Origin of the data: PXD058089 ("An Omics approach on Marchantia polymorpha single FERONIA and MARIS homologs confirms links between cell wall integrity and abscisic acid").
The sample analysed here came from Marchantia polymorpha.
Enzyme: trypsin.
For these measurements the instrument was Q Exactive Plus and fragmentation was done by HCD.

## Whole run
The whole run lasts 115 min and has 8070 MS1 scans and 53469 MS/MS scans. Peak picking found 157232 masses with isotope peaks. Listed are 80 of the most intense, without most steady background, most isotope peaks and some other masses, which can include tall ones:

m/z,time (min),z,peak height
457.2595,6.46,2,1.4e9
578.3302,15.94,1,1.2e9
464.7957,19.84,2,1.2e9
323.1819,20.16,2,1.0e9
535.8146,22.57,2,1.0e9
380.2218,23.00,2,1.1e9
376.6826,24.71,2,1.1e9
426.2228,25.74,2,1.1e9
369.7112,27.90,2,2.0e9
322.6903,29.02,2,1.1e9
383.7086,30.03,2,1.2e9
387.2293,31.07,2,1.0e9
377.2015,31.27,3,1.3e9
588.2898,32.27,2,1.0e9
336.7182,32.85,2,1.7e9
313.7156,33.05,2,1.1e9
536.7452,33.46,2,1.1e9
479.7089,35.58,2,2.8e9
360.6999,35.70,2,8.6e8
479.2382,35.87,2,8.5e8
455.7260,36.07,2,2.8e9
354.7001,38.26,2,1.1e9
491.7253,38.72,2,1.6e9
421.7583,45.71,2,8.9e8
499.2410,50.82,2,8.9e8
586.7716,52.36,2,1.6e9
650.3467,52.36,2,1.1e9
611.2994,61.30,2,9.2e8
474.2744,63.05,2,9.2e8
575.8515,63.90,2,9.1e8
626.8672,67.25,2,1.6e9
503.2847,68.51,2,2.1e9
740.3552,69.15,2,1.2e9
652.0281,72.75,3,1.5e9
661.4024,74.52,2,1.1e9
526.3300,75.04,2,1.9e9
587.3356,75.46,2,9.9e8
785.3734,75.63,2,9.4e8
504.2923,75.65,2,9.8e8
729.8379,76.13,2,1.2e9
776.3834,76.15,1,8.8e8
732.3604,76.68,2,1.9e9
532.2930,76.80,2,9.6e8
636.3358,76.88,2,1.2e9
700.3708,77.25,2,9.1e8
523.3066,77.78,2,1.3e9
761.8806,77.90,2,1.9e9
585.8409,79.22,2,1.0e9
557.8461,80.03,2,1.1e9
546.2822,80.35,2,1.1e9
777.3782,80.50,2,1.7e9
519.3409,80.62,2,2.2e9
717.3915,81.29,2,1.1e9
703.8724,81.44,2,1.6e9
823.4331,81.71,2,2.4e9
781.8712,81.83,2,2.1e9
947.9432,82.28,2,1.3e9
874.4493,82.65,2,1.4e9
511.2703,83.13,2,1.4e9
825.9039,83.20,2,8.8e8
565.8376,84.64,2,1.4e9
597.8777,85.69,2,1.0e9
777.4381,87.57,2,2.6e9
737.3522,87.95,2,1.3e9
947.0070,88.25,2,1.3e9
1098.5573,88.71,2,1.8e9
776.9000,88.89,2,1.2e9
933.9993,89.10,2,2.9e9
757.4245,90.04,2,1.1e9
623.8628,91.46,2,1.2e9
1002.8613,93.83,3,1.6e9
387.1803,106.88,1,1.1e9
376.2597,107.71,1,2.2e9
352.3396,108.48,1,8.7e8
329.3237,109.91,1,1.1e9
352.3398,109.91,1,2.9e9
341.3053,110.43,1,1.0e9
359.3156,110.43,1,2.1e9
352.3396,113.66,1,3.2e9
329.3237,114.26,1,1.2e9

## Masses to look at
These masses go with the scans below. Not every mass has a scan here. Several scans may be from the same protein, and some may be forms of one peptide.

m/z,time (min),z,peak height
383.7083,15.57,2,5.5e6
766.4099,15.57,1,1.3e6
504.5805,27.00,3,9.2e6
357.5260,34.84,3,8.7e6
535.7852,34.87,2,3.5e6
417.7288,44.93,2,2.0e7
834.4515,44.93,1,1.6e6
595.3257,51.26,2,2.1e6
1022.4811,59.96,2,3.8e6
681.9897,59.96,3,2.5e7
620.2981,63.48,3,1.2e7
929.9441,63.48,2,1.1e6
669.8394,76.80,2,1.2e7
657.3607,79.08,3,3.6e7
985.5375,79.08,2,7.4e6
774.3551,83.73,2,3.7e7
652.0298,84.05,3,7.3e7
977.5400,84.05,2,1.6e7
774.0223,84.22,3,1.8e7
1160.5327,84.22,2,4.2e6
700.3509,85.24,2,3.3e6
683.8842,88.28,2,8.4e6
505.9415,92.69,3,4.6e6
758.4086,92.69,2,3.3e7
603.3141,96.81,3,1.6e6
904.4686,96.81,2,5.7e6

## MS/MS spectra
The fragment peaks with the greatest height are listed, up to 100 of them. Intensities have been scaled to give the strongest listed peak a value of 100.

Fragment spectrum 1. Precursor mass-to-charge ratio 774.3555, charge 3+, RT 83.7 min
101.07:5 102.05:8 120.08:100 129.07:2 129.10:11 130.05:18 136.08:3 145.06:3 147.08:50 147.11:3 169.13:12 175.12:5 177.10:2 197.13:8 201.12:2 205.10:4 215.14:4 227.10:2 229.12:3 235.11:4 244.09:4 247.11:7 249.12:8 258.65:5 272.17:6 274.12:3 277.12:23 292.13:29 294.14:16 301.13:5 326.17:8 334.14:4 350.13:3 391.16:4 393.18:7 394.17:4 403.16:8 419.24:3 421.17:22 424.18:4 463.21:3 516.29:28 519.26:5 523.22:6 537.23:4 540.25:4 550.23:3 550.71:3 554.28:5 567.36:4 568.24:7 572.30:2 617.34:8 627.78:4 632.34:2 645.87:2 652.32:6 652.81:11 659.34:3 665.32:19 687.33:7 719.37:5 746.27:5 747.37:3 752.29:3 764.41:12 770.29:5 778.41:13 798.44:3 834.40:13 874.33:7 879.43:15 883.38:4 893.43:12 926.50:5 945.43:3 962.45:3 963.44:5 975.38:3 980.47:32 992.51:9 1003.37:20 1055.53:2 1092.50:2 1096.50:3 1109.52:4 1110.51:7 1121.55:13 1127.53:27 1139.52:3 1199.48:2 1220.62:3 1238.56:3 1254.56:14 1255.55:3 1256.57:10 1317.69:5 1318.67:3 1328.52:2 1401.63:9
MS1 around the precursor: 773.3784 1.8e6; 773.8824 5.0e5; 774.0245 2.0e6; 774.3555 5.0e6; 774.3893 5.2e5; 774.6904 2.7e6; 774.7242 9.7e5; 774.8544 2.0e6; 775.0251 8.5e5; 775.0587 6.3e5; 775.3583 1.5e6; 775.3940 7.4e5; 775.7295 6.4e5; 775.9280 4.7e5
Candidate sequences:
1. YHAN(deam)GSDQEPVELDFTPPFR as its M+1 isotope (90%)
Matched peaks: F immonium (120.08), y4 (516.29), b9 (1003.37), y7 (879.43), y9 (1121.55), y6 (764.41), y8 (992.51), y5 (617.34), E immonium (102.05), int. EPV (326.17), b8 (874.33), y11 (1317.69), b2 (301.13), y4++ (258.65), int. PVELD (554.28), y1 (175.12), Q immonium (101.07), b7 (746.27), int. AN(deam)G (244.09), y3 (419.24), y11++ (659.34), Y immonium (136.08), b10++ (550.71), a9 (975.38), y10 (1220.62), b11 (1199.48), b12 (1328.52)

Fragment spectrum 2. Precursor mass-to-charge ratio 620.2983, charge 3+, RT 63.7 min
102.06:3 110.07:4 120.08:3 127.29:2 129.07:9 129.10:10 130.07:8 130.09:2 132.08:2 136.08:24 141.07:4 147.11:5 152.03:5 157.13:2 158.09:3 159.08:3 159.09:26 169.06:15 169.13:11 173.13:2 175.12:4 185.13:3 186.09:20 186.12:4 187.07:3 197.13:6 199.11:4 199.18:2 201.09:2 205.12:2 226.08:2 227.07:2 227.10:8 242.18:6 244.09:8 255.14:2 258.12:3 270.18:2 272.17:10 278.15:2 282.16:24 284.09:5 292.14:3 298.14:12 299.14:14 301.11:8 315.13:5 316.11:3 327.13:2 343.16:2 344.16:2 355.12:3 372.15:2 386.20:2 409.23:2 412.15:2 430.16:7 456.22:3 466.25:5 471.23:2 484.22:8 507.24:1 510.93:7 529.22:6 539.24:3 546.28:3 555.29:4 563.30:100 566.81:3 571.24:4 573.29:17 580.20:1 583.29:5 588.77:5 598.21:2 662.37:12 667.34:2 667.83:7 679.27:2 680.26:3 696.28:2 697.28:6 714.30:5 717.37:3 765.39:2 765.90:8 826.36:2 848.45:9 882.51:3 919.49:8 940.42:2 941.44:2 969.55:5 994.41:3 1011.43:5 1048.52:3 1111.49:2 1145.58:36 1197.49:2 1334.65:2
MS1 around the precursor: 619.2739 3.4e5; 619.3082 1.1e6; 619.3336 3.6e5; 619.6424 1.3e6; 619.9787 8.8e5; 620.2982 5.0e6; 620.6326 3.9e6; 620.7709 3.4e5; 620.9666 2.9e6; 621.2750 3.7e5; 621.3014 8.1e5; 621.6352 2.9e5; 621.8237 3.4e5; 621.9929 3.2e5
Candidate sequences:
1. GQDAENVPEAWVPGHPR (99%)
Matched peaks: y5 (563.30), y10 (1145.58), W immonium (159.09), y5++ (282.16), b2 (186.09), y10++ (573.29), b2-NH3 (169.06), y6 (662.37), int. PEA (298.14), int. VP-CO (169.13), y2 (272.17), y7 (848.45), b3 (301.11), int. PEAW (484.22), y8 (919.49), int. PE (227.10), int. QD (244.09), int. DAEN (430.16), b7-NH3 (697.28), int. VP (197.13), y4 (466.25), int. PEAWV (583.29), b10 (1011.43), b3-NH3 (284.09), b7 (714.30), int. QDA (315.13), H immonium (110.07), y1 (175.12), int. PE-CO (199.11), y9 (1048.52), int. DA (187.07), int. PGH (292.14), int. DAE (316.11), y5-NH3 (546.28), b4-NH3 (355.12), int. AW (258.12), b10-NH3 (994.41), int. DA-CO (159.08), a2 (158.09), E immonium (102.06), y2-NH3 (255.14), y3 (409.23), int. AE (201.09), y3++ (205.12), b6-NH3 (598.21), b4 (372.15), a4 (344.16), int. ENV (343.16)

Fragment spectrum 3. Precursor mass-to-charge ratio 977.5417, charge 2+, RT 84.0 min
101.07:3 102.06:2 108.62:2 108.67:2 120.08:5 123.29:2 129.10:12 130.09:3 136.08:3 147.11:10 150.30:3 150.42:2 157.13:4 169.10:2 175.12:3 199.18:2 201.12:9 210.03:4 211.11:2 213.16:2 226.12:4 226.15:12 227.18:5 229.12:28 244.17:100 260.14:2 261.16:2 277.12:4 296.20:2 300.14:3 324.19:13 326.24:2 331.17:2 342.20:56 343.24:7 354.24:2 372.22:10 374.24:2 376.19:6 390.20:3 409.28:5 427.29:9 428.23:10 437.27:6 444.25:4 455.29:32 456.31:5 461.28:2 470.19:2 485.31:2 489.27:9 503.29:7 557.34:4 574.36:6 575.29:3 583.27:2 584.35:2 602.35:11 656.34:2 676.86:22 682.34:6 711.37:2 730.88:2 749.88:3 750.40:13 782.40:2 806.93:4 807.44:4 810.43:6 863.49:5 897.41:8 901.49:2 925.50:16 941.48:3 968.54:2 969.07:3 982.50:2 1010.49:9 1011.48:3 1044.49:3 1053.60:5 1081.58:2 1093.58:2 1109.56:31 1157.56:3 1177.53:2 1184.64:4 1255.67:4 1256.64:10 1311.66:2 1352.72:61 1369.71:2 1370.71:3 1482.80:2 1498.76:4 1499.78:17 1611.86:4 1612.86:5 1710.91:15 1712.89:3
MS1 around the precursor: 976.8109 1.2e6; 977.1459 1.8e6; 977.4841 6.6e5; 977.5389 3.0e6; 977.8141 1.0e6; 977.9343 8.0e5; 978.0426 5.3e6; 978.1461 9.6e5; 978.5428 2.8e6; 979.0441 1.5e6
Candidate sequences:
1. EVLLFPAMKPQEDIVPK (99%)
Matched peaks: y2 (244.17), y12 (1352.72), b3 (342.20), b4 (455.29), b2 (229.12), y12++ (676.86), y13 (1499.78), y8 (925.50), b15 (1710.91), y13++ (750.40), b3-H2O (324.19), y2-H2O (226.15), y1-H2O (129.10), b5 (602.35), y1 (147.11), int. PAMK (428.23), a2 (201.12), a4 (427.29), y7-H2O (810.43), a5 (574.36), int. PQEDIV (682.34), b4-H2O (437.27), y14 (1612.86), y9 (1053.60), F immonium (120.08), y15++ (863.49), y4 (456.31), int. LL (227.18), int. PQ (226.12), b13 (1498.76), y14++ (806.93), y11 (1255.67), y10 (1184.64), b14 (1611.86), b13++ (749.88), int. PAM (300.14), Q immonium (101.07), y1-NH3 (130.09), int. LLF (374.24), int. PQEDI (583.27), int. LL-CO (199.18), int. PA (169.10), int. MK (260.14), a1 (102.06), int. VLL (326.24), b8 (901.49), int. LF (261.16), b2-H2O (211.11), b5-H2O (584.35), int. VL (213.16), int. PQED (470.19)

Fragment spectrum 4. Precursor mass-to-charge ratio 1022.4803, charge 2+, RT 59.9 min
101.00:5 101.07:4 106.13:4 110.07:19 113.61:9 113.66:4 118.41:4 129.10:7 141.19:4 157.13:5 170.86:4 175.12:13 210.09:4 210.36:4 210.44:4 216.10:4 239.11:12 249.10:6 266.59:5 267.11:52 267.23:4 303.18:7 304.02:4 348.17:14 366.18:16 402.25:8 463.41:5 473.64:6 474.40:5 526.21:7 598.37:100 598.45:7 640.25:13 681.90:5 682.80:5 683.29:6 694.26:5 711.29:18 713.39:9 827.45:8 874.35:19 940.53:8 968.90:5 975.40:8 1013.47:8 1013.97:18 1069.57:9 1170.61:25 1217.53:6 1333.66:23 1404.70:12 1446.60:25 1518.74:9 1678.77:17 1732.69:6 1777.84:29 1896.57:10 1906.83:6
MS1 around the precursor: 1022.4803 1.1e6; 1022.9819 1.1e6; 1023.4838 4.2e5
Candidate sequences:
1. HEVC(cam)NAYTELNDPVVQR (99%)
Matched peaks: y5 (598.37), b2 (267.11), y15 (1777.84), y10 (1170.61), b12 (1446.60), y11 (1333.66), H immonium (110.07), b7 (874.35), b6 (711.29), prec-NH3++ (1013.97), y14 (1678.77), b3 (366.18), b3-H2O (348.17), y1 (175.12), b5 (640.25), a2 (239.11), y12 (1404.70), y9 (1069.57), y13 (1518.74), y6 (713.39), y3 (402.25), prec-H2O++ (1013.47), y8 (940.53), y7 (827.45), b8 (975.40), y2 (303.18), b4 (526.21), b2-H2O (249.10), b10 (1217.53), a6 (683.29), b6-NH3 (694.26)

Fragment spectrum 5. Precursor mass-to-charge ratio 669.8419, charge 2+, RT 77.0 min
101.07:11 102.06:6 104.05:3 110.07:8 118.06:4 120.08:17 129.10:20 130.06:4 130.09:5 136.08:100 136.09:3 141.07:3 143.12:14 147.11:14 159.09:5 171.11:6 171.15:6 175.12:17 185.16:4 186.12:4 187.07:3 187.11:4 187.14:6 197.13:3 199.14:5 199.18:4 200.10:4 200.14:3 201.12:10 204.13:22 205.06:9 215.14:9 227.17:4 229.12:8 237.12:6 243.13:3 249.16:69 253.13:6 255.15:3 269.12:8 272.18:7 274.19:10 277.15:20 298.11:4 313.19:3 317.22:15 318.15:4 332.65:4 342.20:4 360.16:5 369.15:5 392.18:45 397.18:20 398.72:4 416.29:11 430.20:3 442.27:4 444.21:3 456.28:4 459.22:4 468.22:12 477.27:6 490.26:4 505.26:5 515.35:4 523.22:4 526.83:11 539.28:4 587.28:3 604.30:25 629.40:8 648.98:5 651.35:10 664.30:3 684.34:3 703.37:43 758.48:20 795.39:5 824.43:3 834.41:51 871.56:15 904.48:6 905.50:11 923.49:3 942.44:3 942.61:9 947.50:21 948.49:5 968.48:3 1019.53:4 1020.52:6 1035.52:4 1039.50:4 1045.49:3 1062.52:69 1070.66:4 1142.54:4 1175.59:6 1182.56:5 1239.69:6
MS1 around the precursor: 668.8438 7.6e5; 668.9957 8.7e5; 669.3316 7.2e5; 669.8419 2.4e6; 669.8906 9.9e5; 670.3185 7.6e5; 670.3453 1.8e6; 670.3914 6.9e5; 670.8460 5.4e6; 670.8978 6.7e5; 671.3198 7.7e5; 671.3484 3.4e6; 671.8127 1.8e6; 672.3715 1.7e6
Candidate sequences:
1. YLDLMVNSEVR (99%)
Matched peaks: Y immonium (136.08), y9 (1062.52), a2 (249.16), y7 (834.41), b3 (392.18), y6 (703.37), y5 (604.30), y8 (947.50), b2 (277.15), y1 (175.12), y2 (274.19), int. LD-CO (201.12), int. LD (229.12), E immonium (102.06), a4 (477.27), b4 (505.26), int. DLM (360.16), int. LDL (342.20), int. DLMV (459.22), y4 (490.26), y9-NH3 (1045.49), M immonium (104.05), y5-NH3 (587.28)

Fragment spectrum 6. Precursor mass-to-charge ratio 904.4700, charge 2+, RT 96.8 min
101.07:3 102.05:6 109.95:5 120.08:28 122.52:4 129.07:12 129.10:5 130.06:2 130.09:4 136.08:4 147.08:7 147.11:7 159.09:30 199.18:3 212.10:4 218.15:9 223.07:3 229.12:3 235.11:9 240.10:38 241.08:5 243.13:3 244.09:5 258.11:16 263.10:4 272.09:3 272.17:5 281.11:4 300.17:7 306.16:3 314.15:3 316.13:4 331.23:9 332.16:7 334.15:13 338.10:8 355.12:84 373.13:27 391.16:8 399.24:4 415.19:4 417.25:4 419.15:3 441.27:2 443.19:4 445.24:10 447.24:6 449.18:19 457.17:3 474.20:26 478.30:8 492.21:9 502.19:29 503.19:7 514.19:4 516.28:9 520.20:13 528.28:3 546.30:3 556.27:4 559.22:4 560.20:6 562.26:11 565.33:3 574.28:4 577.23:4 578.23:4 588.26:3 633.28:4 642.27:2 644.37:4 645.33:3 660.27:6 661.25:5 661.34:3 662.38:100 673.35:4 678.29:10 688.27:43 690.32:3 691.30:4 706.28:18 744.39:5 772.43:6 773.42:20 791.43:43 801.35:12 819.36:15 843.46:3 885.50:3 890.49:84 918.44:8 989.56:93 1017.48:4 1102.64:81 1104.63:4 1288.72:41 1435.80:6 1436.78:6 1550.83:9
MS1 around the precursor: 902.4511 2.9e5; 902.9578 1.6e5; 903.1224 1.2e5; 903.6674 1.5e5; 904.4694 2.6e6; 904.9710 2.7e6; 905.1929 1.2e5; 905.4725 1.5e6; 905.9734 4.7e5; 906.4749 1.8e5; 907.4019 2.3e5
Candidate sequences:
1. EQDFWLVVEPSFLAK (99%)
Matched peaks: y6 (662.38), y9 (989.56), y8 (890.49), b3-H2O (355.12), y10 (1102.64), y7 (791.43), b5-H2O (688.27), y11 (1288.72), b2-H2O (240.10), W immonium (159.09), b4-H2O (502.19), F immonium (120.08), b3 (373.13), y7-H2O (773.42), int. DFW (449.18), b5 (706.28), b2 (258.11), b6 (819.36), b4 (520.20), int. FW (334.15), b6-H2O (801.35), int. DFWL (562.26), a5 (678.29), int. PSFL (445.24), a4 (492.21), y3 (331.23), int. SF (235.11), y13 (1550.83), int. PSFLA (516.28), y2 (218.15), b7 (918.44), int. QDF (391.16), y4 (478.30), int. WL (300.17), y1 (147.11), int. PSF (332.16), y12 (1435.80), a1 (102.05), int. FWL (447.24), int. QD (244.09), int. WL-CO (272.17), y1-H2O (129.10), b2-NH3 (241.08), y6-H2O (644.37), int. DF (263.10), y1-NH3 (130.09), int. WLV (399.24), int. PSF-H2O (314.15), y5 (565.33), int. FW-CO (306.16), int. VE (229.12), Q immonium (101.07), int. LVVE (441.27)

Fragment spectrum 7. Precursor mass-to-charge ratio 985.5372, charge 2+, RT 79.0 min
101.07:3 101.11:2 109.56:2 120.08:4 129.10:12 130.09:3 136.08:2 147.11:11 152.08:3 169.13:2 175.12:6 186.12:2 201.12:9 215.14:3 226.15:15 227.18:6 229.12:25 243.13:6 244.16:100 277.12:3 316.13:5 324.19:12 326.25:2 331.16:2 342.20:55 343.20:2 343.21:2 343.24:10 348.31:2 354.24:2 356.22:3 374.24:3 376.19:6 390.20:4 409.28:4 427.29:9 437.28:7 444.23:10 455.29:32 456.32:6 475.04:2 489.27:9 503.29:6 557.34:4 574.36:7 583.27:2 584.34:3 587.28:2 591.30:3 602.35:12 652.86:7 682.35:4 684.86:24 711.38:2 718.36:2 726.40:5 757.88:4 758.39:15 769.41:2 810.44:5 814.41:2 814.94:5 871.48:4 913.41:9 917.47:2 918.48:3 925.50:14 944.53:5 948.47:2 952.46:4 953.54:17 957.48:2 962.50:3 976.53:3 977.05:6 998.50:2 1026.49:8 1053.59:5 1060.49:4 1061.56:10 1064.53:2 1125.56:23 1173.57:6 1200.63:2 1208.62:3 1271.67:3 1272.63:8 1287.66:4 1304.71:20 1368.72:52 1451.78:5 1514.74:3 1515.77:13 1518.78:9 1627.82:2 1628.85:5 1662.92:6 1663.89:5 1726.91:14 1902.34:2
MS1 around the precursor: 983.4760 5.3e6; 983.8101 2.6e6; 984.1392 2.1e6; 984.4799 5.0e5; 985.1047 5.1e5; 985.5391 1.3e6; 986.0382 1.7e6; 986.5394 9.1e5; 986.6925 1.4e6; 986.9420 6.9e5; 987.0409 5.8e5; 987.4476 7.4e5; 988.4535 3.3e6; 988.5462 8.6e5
Against scan 3, the neutral mass is about 15.99 Da heavier. Recurring here: that scan's b3, b4, b5, y1, y2, y4, y8 and y9. Shifted by that mass, divided by the ion's charge: scan 3's b8 to 917.47, b13 to 1514.74, b13++ to 757.88, b14 to 1627.82, b15 to 1726.91.
Candidate sequences:
1. EVLLFPAM(ox)KPQEDIVPK (99%)
Matched peaks: y2 (244.16), b3 (342.20), y12 (1368.72), b4 (455.29), b2 (229.12), y12++ (684.86), y12-CH4SO (1304.71), prec-CH4SO++ (953.54), y13++ (758.39), y2-H2O (226.15), y8 (925.50), b15 (1726.91), y13 (1515.77), y1-H2O (129.10), b5 (602.35), b3-H2O (324.19), y1 (147.11), y3 (343.24), a4 (427.29), a2 (201.12), y12-CH4SO++ (652.86), b4-H2O (437.28), a5 (574.36), int. LL (227.18), b15-CH4SO (1662.92), y4 (456.32), y14++ (814.94), y7-H2O (810.44), y9 (1053.59), y14 (1628.85), int. PAM(ox) (316.13), y13-CH4SO (1451.78), F immonium (120.08), y15++ (871.48), b13++ (757.88), b5-H2O (584.34), y1-NH3 (130.09), prec-H2O++ (976.53), b13 (1514.74), int. LLF (374.24), Q immonium (101.07), y11 (1271.67), int. VLL (326.25), b8 (917.47), b14 (1627.82), K immonium (101.11), b14++ (814.41), y10 (1200.63), int. PQEDI (583.27)

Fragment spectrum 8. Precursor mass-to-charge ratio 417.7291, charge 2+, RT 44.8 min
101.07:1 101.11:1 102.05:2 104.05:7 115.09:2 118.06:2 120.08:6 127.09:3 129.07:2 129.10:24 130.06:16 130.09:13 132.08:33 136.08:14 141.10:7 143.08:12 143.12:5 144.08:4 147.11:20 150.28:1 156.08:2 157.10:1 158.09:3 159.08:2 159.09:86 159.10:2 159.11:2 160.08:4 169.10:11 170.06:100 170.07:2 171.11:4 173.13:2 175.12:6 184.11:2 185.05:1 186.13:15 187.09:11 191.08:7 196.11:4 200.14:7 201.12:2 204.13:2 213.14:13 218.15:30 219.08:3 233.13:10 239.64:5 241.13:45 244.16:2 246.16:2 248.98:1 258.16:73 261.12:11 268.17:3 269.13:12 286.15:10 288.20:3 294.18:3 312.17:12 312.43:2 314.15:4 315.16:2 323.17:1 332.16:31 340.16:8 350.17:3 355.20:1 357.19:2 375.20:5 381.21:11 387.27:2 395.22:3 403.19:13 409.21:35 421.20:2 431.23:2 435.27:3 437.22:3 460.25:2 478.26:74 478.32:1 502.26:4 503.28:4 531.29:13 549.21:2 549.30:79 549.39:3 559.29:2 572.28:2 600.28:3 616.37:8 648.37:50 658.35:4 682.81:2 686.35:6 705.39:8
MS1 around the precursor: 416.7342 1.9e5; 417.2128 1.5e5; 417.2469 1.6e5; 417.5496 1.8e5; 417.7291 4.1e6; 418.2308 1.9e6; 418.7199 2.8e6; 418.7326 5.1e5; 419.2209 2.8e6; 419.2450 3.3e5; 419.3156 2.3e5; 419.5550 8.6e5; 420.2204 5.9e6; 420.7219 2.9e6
Candidate sequences:
1. WVAPYAK (99%)
Matched peaks: W immonium (159.09), y5 (549.30), y4 (478.26), a2 (258.16), y6 (648.37), prec-NH3++ (409.21), int. APY (332.16), y2 (218.15), y1-H2O (129.10), y1 (147.11), Y immonium (136.08), y1-NH3 (130.09), int. APYA (403.19), y3 (381.21), int. AP (169.10), int. PY (261.12), b2 (286.15), int. PY-CO (233.13), y2-H2O (200.14), int. AP-CO (141.10), int. VA-CO (143.12), y4++ (239.64), int. VA (171.11), int. VAP (268.17), y4-H2O (460.25), b3 (357.19), int. VAPY (431.23), y2-NH3 (201.12), K immonium (101.11)

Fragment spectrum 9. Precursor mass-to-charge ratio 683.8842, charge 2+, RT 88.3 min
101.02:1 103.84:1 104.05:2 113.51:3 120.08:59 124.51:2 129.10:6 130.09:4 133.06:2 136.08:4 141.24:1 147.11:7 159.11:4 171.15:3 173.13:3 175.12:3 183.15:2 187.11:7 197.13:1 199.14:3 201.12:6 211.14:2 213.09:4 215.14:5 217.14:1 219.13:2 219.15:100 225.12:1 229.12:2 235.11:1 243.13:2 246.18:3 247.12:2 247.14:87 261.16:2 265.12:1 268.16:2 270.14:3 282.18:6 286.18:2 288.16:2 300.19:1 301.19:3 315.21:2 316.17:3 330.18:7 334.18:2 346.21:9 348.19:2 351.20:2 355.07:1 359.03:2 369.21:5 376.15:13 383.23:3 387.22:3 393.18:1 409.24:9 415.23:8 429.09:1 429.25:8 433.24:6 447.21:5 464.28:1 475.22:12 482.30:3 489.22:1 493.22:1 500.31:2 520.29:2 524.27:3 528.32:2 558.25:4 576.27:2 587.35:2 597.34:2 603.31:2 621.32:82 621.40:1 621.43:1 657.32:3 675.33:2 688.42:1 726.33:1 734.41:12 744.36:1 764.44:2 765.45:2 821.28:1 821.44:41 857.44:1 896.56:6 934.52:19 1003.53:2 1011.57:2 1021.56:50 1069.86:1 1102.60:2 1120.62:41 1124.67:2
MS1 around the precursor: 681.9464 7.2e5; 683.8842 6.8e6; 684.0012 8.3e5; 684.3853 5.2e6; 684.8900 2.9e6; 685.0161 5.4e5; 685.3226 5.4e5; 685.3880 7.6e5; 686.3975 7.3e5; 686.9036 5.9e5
Candidate sequences:
1. FVVSLSIPDYVK (99%)
Matched peaks: a2 (219.15), b2 (247.14), y5 (621.32), F immonium (120.08), y9 (1021.56), y10 (1120.62), y7 (821.44), y8 (934.52), int. PDY (376.15), int. PDYV (475.22), y6 (734.41), b3 (346.21), y3 (409.24), b4-H2O (415.23), int. VS (187.11), y1 (147.11), int. SL (201.12), int. VSL-H2O (282.18), b4 (433.24), y1-H2O (129.10), int. PD (213.09), int. VS-CO (159.11), y1-NH3 (130.09), Y immonium (136.08), y2 (246.18), int. VV-CO (171.15), int. SL-CO (173.13), int. SLS-H2O (270.14), int. VV (199.14), y4 (524.27), int. VSLS (387.22), y5-H2O (603.31), int. IP (211.14), int. IP-CO (183.15), b5-H2O (528.32), int. VVS-H2O (268.16), int. SLS (288.16), int. VVS (286.18), int. VSL (300.19)

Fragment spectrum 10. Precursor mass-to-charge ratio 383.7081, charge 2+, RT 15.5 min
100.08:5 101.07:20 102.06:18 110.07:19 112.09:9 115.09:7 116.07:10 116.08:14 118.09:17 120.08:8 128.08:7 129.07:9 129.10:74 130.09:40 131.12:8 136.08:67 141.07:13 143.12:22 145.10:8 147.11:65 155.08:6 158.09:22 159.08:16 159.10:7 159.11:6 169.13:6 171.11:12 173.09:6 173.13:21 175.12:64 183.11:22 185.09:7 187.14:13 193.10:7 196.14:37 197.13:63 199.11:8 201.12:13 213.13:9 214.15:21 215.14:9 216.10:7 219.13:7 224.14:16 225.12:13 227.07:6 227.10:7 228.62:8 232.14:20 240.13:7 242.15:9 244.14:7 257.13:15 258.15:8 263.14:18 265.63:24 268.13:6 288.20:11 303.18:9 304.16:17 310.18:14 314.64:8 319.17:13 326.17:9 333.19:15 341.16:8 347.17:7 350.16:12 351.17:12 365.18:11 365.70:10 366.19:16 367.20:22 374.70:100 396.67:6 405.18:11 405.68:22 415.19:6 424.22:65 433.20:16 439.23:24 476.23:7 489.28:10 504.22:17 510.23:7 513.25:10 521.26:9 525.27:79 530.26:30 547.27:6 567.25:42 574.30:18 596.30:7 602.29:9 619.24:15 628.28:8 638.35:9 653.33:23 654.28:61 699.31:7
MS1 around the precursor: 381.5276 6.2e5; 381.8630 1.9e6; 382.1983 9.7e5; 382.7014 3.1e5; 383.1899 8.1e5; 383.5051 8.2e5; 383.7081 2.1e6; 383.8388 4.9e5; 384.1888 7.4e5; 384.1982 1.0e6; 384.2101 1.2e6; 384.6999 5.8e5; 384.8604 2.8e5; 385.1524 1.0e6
Candidate sequences:
1. QLTGGYK (99%)
Matched peaks: prec-H2O++ (374.70), y5 (525.27), y1-H2O (129.10), Y immonium (136.08), y4 (424.22), y1 (147.11), y1-NH3 (130.09), b5-H2O (439.23), y3 (367.20), a2 (214.15), a1 (101.07), y5++ (263.14), b2-H2O (224.14), y2 (310.18), b2-NH3 (225.12), b2 (242.15), b6-H2O (602.29), b3-NH3 (326.17), y6 (638.35), int. TGG (216.10)

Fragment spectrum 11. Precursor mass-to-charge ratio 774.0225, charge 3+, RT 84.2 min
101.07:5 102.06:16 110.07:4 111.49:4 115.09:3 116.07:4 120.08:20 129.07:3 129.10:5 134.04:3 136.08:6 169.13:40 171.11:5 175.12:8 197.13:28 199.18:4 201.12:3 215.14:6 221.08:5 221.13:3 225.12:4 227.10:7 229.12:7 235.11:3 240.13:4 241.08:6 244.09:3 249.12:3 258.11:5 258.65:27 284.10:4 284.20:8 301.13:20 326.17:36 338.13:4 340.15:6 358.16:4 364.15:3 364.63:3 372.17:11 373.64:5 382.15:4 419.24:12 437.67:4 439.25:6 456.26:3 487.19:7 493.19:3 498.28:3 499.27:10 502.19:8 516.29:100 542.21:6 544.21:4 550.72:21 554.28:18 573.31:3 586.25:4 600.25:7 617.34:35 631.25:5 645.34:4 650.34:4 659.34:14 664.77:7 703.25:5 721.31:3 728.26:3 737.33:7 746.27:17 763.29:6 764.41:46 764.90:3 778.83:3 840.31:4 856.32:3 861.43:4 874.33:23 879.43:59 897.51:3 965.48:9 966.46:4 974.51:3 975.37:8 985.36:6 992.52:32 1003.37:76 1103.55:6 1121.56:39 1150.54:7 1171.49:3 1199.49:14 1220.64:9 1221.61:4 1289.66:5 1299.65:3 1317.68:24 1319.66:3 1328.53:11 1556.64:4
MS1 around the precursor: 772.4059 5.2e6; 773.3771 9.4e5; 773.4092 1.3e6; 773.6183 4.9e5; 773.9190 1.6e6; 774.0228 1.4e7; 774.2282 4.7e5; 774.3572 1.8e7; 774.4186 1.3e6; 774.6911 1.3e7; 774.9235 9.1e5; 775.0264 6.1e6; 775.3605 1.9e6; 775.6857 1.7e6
Candidate sequences:
1. YHAN(deam)GSDQEPVELDFTPPFR (99%)
Matched peaks: y4 (516.29), b9 (1003.37), y7 (879.43), y6 (764.41), int. PV-CO (169.13), y9 (1121.56), int. EPV (326.17), y5 (617.34), y8 (992.52), int. PV (197.13), y4++ (258.65), y11 (1317.68), b8 (874.33), b10++ (550.72), F immonium (120.08), b2 (301.13), int. PVELD (554.28), b7 (746.27), E immonium (102.06), y11++ (659.34), b11 (1199.49), y3 (419.24), b3 (372.17), b12 (1328.53), y4-NH3 (499.27), y10 (1220.64), a9 (975.37), b9++ (502.19), y1 (175.12), int. EP (227.10), b4 (487.19), b11++ (600.25), b12++ (664.77), int. VE (229.12), Y immonium (136.08), int. PVEL (439.25), int. ELD-H2O (340.15), y9-H2O (1103.55), b9-H2O (985.36), b10-NH3++ (542.21), Q immonium (101.07), b7++ (373.64), int. QE (258.11), H immonium (110.07), b14 (1556.64), y7-H2O (861.43), b8++ (437.67), y11-H2O++ (650.34), b5 (544.21), int. ELD (358.16), b9-H2O++ (493.19), b7-H2O (728.26), b14++ (778.83), int. DQ (244.09), int. FT (249.12), int. FT-CO (221.13), int. DFT (364.15), int. VE-CO (201.12), b13++ (721.31), b8-H2O (856.32), b7-H2O++ (364.63), y4-H2O (498.28), y8-H2O (974.51)

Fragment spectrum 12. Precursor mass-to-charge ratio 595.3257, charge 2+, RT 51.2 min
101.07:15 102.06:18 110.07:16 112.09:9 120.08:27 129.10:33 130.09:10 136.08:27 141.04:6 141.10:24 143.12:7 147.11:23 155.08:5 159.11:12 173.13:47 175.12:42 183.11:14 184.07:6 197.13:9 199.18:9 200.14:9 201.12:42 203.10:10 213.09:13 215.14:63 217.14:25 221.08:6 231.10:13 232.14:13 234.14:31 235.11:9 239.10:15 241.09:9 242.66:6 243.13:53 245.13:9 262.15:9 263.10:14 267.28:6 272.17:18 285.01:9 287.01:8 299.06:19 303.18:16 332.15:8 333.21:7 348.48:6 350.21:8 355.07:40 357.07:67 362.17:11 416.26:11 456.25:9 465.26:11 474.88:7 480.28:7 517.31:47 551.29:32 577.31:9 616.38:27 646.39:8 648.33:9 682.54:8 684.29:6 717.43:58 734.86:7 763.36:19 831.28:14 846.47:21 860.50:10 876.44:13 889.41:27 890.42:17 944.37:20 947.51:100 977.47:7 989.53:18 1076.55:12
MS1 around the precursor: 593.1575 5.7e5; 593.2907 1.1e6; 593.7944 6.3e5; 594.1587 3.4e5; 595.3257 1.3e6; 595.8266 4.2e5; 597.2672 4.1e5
Candidate sequences:
1. LETETVTLAGR (99%)
Matched peaks: y9 (947.51), a2 (215.14), y7 (717.43), b2 (243.13), y5 (517.31), y1 (175.12), y6 (616.38), y8 (846.47), E immonium (102.06), y3 (303.18), y2 (232.14), y10 (1076.55), y9-H2O++ (465.26), y4 (416.26), R-NH3 immonium (112.09), y7-H2O++ (350.21), int. TET (332.15)

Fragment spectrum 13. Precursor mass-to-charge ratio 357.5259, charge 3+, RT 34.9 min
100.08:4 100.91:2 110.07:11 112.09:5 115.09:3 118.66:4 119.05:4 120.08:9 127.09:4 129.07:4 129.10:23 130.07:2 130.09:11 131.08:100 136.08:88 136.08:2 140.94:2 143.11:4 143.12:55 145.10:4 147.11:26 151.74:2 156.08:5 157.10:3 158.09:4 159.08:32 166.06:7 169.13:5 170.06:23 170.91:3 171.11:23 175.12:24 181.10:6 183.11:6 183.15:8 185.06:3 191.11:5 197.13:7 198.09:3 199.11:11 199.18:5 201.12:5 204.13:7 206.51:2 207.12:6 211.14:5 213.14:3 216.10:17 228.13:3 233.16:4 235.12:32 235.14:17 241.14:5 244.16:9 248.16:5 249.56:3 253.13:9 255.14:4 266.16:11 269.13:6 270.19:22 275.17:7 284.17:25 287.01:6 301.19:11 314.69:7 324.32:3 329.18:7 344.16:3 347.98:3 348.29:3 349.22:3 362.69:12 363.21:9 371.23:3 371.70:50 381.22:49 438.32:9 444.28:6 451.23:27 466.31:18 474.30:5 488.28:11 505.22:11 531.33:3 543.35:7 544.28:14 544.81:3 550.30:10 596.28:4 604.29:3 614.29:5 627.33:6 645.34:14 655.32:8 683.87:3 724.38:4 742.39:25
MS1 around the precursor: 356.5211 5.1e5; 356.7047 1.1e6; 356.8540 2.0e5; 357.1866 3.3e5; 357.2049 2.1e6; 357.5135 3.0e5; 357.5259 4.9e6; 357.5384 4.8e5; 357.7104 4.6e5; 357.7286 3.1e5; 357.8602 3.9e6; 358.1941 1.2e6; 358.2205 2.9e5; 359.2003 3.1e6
Candidate sequences:
1. SAGLPTYPHK (99%)
Matched peaks: a2 (131.08), Y immonium (136.08), int. GL-CO (143.12), y6++ (371.70), y3 (381.22), int. PH (235.12), b2 (159.08), y1 (147.11), y2 (284.17), y6 (742.39), int. GL (171.11), y1-H2O (129.10), b3 (216.10), y4 (544.28), y5 (645.34), y6-H2O++ (362.69), int. PT (199.11), H immonium (110.07), y2-H2O (266.16), y1-NH3 (130.09), a4 (301.19), int. LP-CO (183.15), b4 (329.18), int. PH-CO (207.12), y5-H2O (627.33), int. PT-H2O (181.10), y3++ (191.11), int. LP (211.14), int. AG (129.07), y6-H2O (724.38), b3-H2O (198.09)

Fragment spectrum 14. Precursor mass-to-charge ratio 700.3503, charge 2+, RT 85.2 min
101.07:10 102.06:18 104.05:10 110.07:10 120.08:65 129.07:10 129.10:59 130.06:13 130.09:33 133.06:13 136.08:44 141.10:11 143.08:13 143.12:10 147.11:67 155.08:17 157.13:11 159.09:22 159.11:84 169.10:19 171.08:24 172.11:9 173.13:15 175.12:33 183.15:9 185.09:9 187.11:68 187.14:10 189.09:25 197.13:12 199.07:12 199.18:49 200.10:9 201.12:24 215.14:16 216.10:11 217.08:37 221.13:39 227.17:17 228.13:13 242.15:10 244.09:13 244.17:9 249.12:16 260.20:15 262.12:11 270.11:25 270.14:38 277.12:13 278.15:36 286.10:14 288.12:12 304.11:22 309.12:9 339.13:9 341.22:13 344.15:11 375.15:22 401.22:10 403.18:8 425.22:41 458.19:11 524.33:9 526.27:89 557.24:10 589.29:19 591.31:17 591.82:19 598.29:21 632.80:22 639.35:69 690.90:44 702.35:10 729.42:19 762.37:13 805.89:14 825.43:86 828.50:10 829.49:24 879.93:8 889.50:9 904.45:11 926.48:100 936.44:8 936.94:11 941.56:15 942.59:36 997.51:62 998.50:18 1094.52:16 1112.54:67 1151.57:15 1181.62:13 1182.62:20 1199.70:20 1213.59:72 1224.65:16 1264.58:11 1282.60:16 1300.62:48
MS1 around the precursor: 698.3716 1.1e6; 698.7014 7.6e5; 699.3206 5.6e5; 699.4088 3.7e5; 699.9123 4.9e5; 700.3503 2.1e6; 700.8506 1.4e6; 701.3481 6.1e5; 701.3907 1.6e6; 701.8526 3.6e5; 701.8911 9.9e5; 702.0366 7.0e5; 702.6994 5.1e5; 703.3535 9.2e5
Candidate sequences:
1. VSTDATWITFMK (99%)
Matched peaks: y7 (926.48), y4 (526.27), y6 (825.43), a2 (159.11), y10 (1213.59), y5 (639.35), b2 (187.11), y1 (147.11), y9 (1112.54), F immonium (120.08), y8 (997.51), y1-H2O (129.10), y11 (1300.62), y3 (425.22), int. TF-CO (221.13), b3-H2O (270.14), int. TD (217.08), y2 (278.15), y1-NH3 (130.09), int. ST (189.09), int. TDA-H2O (270.11), int. ST-H2O (171.08), int. STDA (375.15), W immonium (159.09), int. STD (304.11), y10-H2O++ (598.29), b2-H2O (169.10), int. TF (249.12), int. IT (215.14), int. STD-H2O (286.10), int. TD-H2O (199.07), int. IT-H2O (197.13), int. TDA (288.12), int. IT-CO (187.14), int. TWI (401.22), M immonium (104.05), b4 (403.18)

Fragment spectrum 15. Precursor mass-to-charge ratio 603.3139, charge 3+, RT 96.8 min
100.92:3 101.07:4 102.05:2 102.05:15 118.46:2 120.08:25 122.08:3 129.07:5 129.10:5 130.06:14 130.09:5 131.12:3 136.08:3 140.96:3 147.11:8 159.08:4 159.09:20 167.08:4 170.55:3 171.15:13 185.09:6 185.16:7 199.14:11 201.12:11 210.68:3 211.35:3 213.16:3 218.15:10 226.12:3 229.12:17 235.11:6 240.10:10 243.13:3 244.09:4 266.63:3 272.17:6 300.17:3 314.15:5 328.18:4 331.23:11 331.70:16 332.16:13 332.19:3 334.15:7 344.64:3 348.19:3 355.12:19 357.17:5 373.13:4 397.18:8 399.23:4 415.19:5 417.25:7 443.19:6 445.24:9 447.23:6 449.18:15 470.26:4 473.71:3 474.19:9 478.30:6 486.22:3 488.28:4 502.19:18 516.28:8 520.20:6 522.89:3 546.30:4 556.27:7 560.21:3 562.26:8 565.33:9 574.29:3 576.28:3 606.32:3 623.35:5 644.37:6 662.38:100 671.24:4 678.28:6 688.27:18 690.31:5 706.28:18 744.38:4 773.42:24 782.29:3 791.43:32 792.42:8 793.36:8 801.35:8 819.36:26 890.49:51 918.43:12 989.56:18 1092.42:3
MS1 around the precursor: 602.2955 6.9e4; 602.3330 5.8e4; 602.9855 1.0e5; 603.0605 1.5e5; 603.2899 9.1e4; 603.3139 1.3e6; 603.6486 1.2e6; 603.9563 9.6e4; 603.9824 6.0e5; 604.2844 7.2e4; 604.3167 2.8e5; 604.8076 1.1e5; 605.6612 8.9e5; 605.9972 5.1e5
The same neutral mass as scan 6, at another charge and at about the same time. Recurring here: scan 6's y2, y3, y4, y5, y6, y7, y8 and y9.
Candidate sequences:
1. EQDFWLVVEPSFLAK (99%)
Matched peaks: y6 (662.38), y8 (890.49), y7 (791.43), b6 (819.36), F immonium (120.08), y7-H2O (773.42), W immonium (159.09), b3-H2O (355.12), b5 (706.28), b5-H2O (688.27), b4-H2O (502.19), y9 (989.56), int. VE (229.12), y6++ (331.70), int. DFW (449.18), a1 (102.05), int. PSF (332.16), int. VV-CO (171.15), b7 (918.43), y2-NH3 (201.12), int. VV (199.14), y3 (331.23), y2 (218.15), b2-H2O (240.10), y5 (565.33), int. PSFL (445.24), y1 (147.11), int. PSFLA (516.28), int. DFWL (562.26), b6-H2O (801.35), int. LV-CO (185.16), int. FW (334.15), int. WL-CO (272.17), a5 (678.28), int. FWL (447.23), b4 (520.20), y4 (478.30), int. SF (235.11), y6-H2O (644.37), int. PS (185.09), y1-NH3 (130.09), y1-H2O (129.10), int. PSF-H2O (314.15), int. QD (244.09), Q immonium (101.07), int. FWLV (546.30), int. PS-H2O (167.08), int. VVE (328.18), b3 (373.13), int. WL (300.17), int. FLA (332.19), int. LV (213.16), int. SFL (348.19)

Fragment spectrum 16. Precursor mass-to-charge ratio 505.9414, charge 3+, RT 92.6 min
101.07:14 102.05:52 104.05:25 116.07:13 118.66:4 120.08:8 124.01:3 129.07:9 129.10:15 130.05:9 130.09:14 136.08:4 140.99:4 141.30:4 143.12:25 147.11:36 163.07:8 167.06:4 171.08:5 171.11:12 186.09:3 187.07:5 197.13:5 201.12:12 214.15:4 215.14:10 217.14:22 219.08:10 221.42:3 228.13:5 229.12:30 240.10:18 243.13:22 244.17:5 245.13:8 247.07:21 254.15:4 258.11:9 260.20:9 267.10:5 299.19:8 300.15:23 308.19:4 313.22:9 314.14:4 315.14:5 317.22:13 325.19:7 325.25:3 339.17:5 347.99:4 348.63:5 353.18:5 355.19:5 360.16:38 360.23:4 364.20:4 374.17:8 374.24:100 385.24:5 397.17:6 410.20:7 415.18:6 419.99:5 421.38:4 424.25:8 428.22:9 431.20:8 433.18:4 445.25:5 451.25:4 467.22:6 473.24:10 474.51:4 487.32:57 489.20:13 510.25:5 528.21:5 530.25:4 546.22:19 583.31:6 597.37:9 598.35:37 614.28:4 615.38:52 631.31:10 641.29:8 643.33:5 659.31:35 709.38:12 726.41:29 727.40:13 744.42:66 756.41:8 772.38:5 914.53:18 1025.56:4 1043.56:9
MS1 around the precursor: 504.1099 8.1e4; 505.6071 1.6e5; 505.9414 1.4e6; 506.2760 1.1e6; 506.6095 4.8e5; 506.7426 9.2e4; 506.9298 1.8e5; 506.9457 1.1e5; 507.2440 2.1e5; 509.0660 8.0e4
Candidate sequences:
1. IDMLEGLEQIGGIK (99%)
Matched peaks: y4 (374.24), y7 (744.42), y5 (487.32), y6 (615.38), E immonium (102.05), b3 (360.16), y6-NH3 (598.35), y1 (147.11), b6 (659.31), b2 (229.12), y7-H2O (726.41), int. GL-CO (143.12), M immonium (104.05), int. LEG (300.15), int. LE (243.13), int. ML-CO (217.14), int. DM (247.07), y9 (914.53), int. EQ-H2O (240.10), y1-H2O (129.10), y1-NH3 (130.09), Q immonium (101.07), int. DMLE (489.20), y3 (317.22), y7-NH3 (727.40), int. GL (171.11), a2 (201.12), b4 (473.24), int. LE-CO (215.14), int. DM-CO (219.08), a6 (631.31), y2 (260.20), int. EQ (258.11), y10 (1043.56), int. MLE (374.17), int. ML (245.13), b6-H2O (641.29), int. MLEG (431.20), int. IGG (228.13), y5++ (244.17), int. EG (187.07), a4 (445.25), y7-NH3++ (364.20), y10-H2O (1025.56), y6++ (308.19)

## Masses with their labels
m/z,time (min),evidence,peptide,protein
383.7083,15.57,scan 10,QLTGGYK,Lysine--tRNA ligase (A0A176W7Y4)
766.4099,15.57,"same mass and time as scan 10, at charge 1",QLTGGYK,Lysine--tRNA ligase (A0A176W7Y4)
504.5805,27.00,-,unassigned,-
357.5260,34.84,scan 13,SAGLPTYPHK,Lysine--tRNA ligase (A0A176W7Y4)
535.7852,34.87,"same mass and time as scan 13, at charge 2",SAGLPTYPHK,Lysine--tRNA ligase (A0A176W7Y4)
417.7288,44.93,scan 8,WVAPYAK,Ycf54-like protein (A0A176VVZ6)
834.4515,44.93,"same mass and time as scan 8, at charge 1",WVAPYAK,Ycf54-like protein (A0A176VVZ6)
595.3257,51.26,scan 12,LETETVTLAGR,Lysine--tRNA ligase (A0A176W7Y4)
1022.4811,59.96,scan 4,HEVC(cam)NAYTELNDPVVQR,Lysine--tRNA ligase (A0A176W7Y4)
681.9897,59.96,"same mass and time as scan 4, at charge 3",HEVC(cam)NAYTELNDPVVQR,Lysine--tRNA ligase (A0A176W7Y4)
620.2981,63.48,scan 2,GQDAENVPEAWVPGHPR,Lysine--tRNA ligase (A0A176W7Y4)
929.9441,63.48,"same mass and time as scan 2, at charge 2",GQDAENVPEAWVPGHPR,Lysine--tRNA ligase (A0A176W7Y4)
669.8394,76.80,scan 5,YLDLMVNSEVR,Lysine--tRNA ligase (A0A176W7Y4)
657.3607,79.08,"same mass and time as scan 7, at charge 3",EVLLFPAM(ox)KPQEDIVPK,Lysine--tRNA ligase (A0A176W7Y4)
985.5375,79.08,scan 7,EVLLFPAM(ox)KPQEDIVPK,Lysine--tRNA ligase (A0A176W7Y4)
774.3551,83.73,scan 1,YHAN(deam)GSDQEPVELDFTPPFR as its M+1 isotope,Lysine--tRNA ligase (A0A176W7Y4)
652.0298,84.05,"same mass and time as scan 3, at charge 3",EVLLFPAMKPQEDIVPK,Lysine--tRNA ligase (A0A176W7Y4)
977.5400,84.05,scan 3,EVLLFPAMKPQEDIVPK,Lysine--tRNA ligase (A0A176W7Y4)
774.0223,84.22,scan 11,YHAN(deam)GSDQEPVELDFTPPFR,Lysine--tRNA ligase (A0A176W7Y4)
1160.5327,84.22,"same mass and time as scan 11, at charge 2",YHAN(deam)GSDQEPVELDFTPPFR,Lysine--tRNA ligase (A0A176W7Y4)
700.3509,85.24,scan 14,VSTDATWITFMK,Ycf54-like protein (A0A176VVZ6)
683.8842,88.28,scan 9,FVVSLSIPDYVK,Lysine--tRNA ligase (A0A176W7Y4)
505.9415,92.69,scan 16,IDMLEGLEQIGGIK,Lysine--tRNA ligase (A0A176W7Y4)
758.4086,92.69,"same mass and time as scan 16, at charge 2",IDMLEGLEQIGGIK,Lysine--tRNA ligase (A0A176W7Y4)
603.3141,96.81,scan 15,EQDFWLVVEPSFLAK,Ycf54-like protein (A0A176VVZ6)
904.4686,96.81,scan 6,EQDFWLVVEPSFLAK,Ycf54-like protein (A0A176VVZ6)

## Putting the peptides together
- Scans 1, 2, 3, 4, 5, 7, 9, 10, 11, 12, 13 and 16: 10 peptides of Lysine--tRNA ligase (AXG93_1862s1350, A0A176W7Y4). These scans cover residues 97-118, 129-139, 237-253, 271-281, 404-410, 413-432, 434-447, 531-547 and 604-620 of its 626 residues.
- Scans 6, 8, 14 and 15: 3 peptides of Ycf54-like protein (AXG93_2931s1720, A0A176VVZ6). These scans cover residues 270-284, 300-311 and 347-353 of its 368 residues.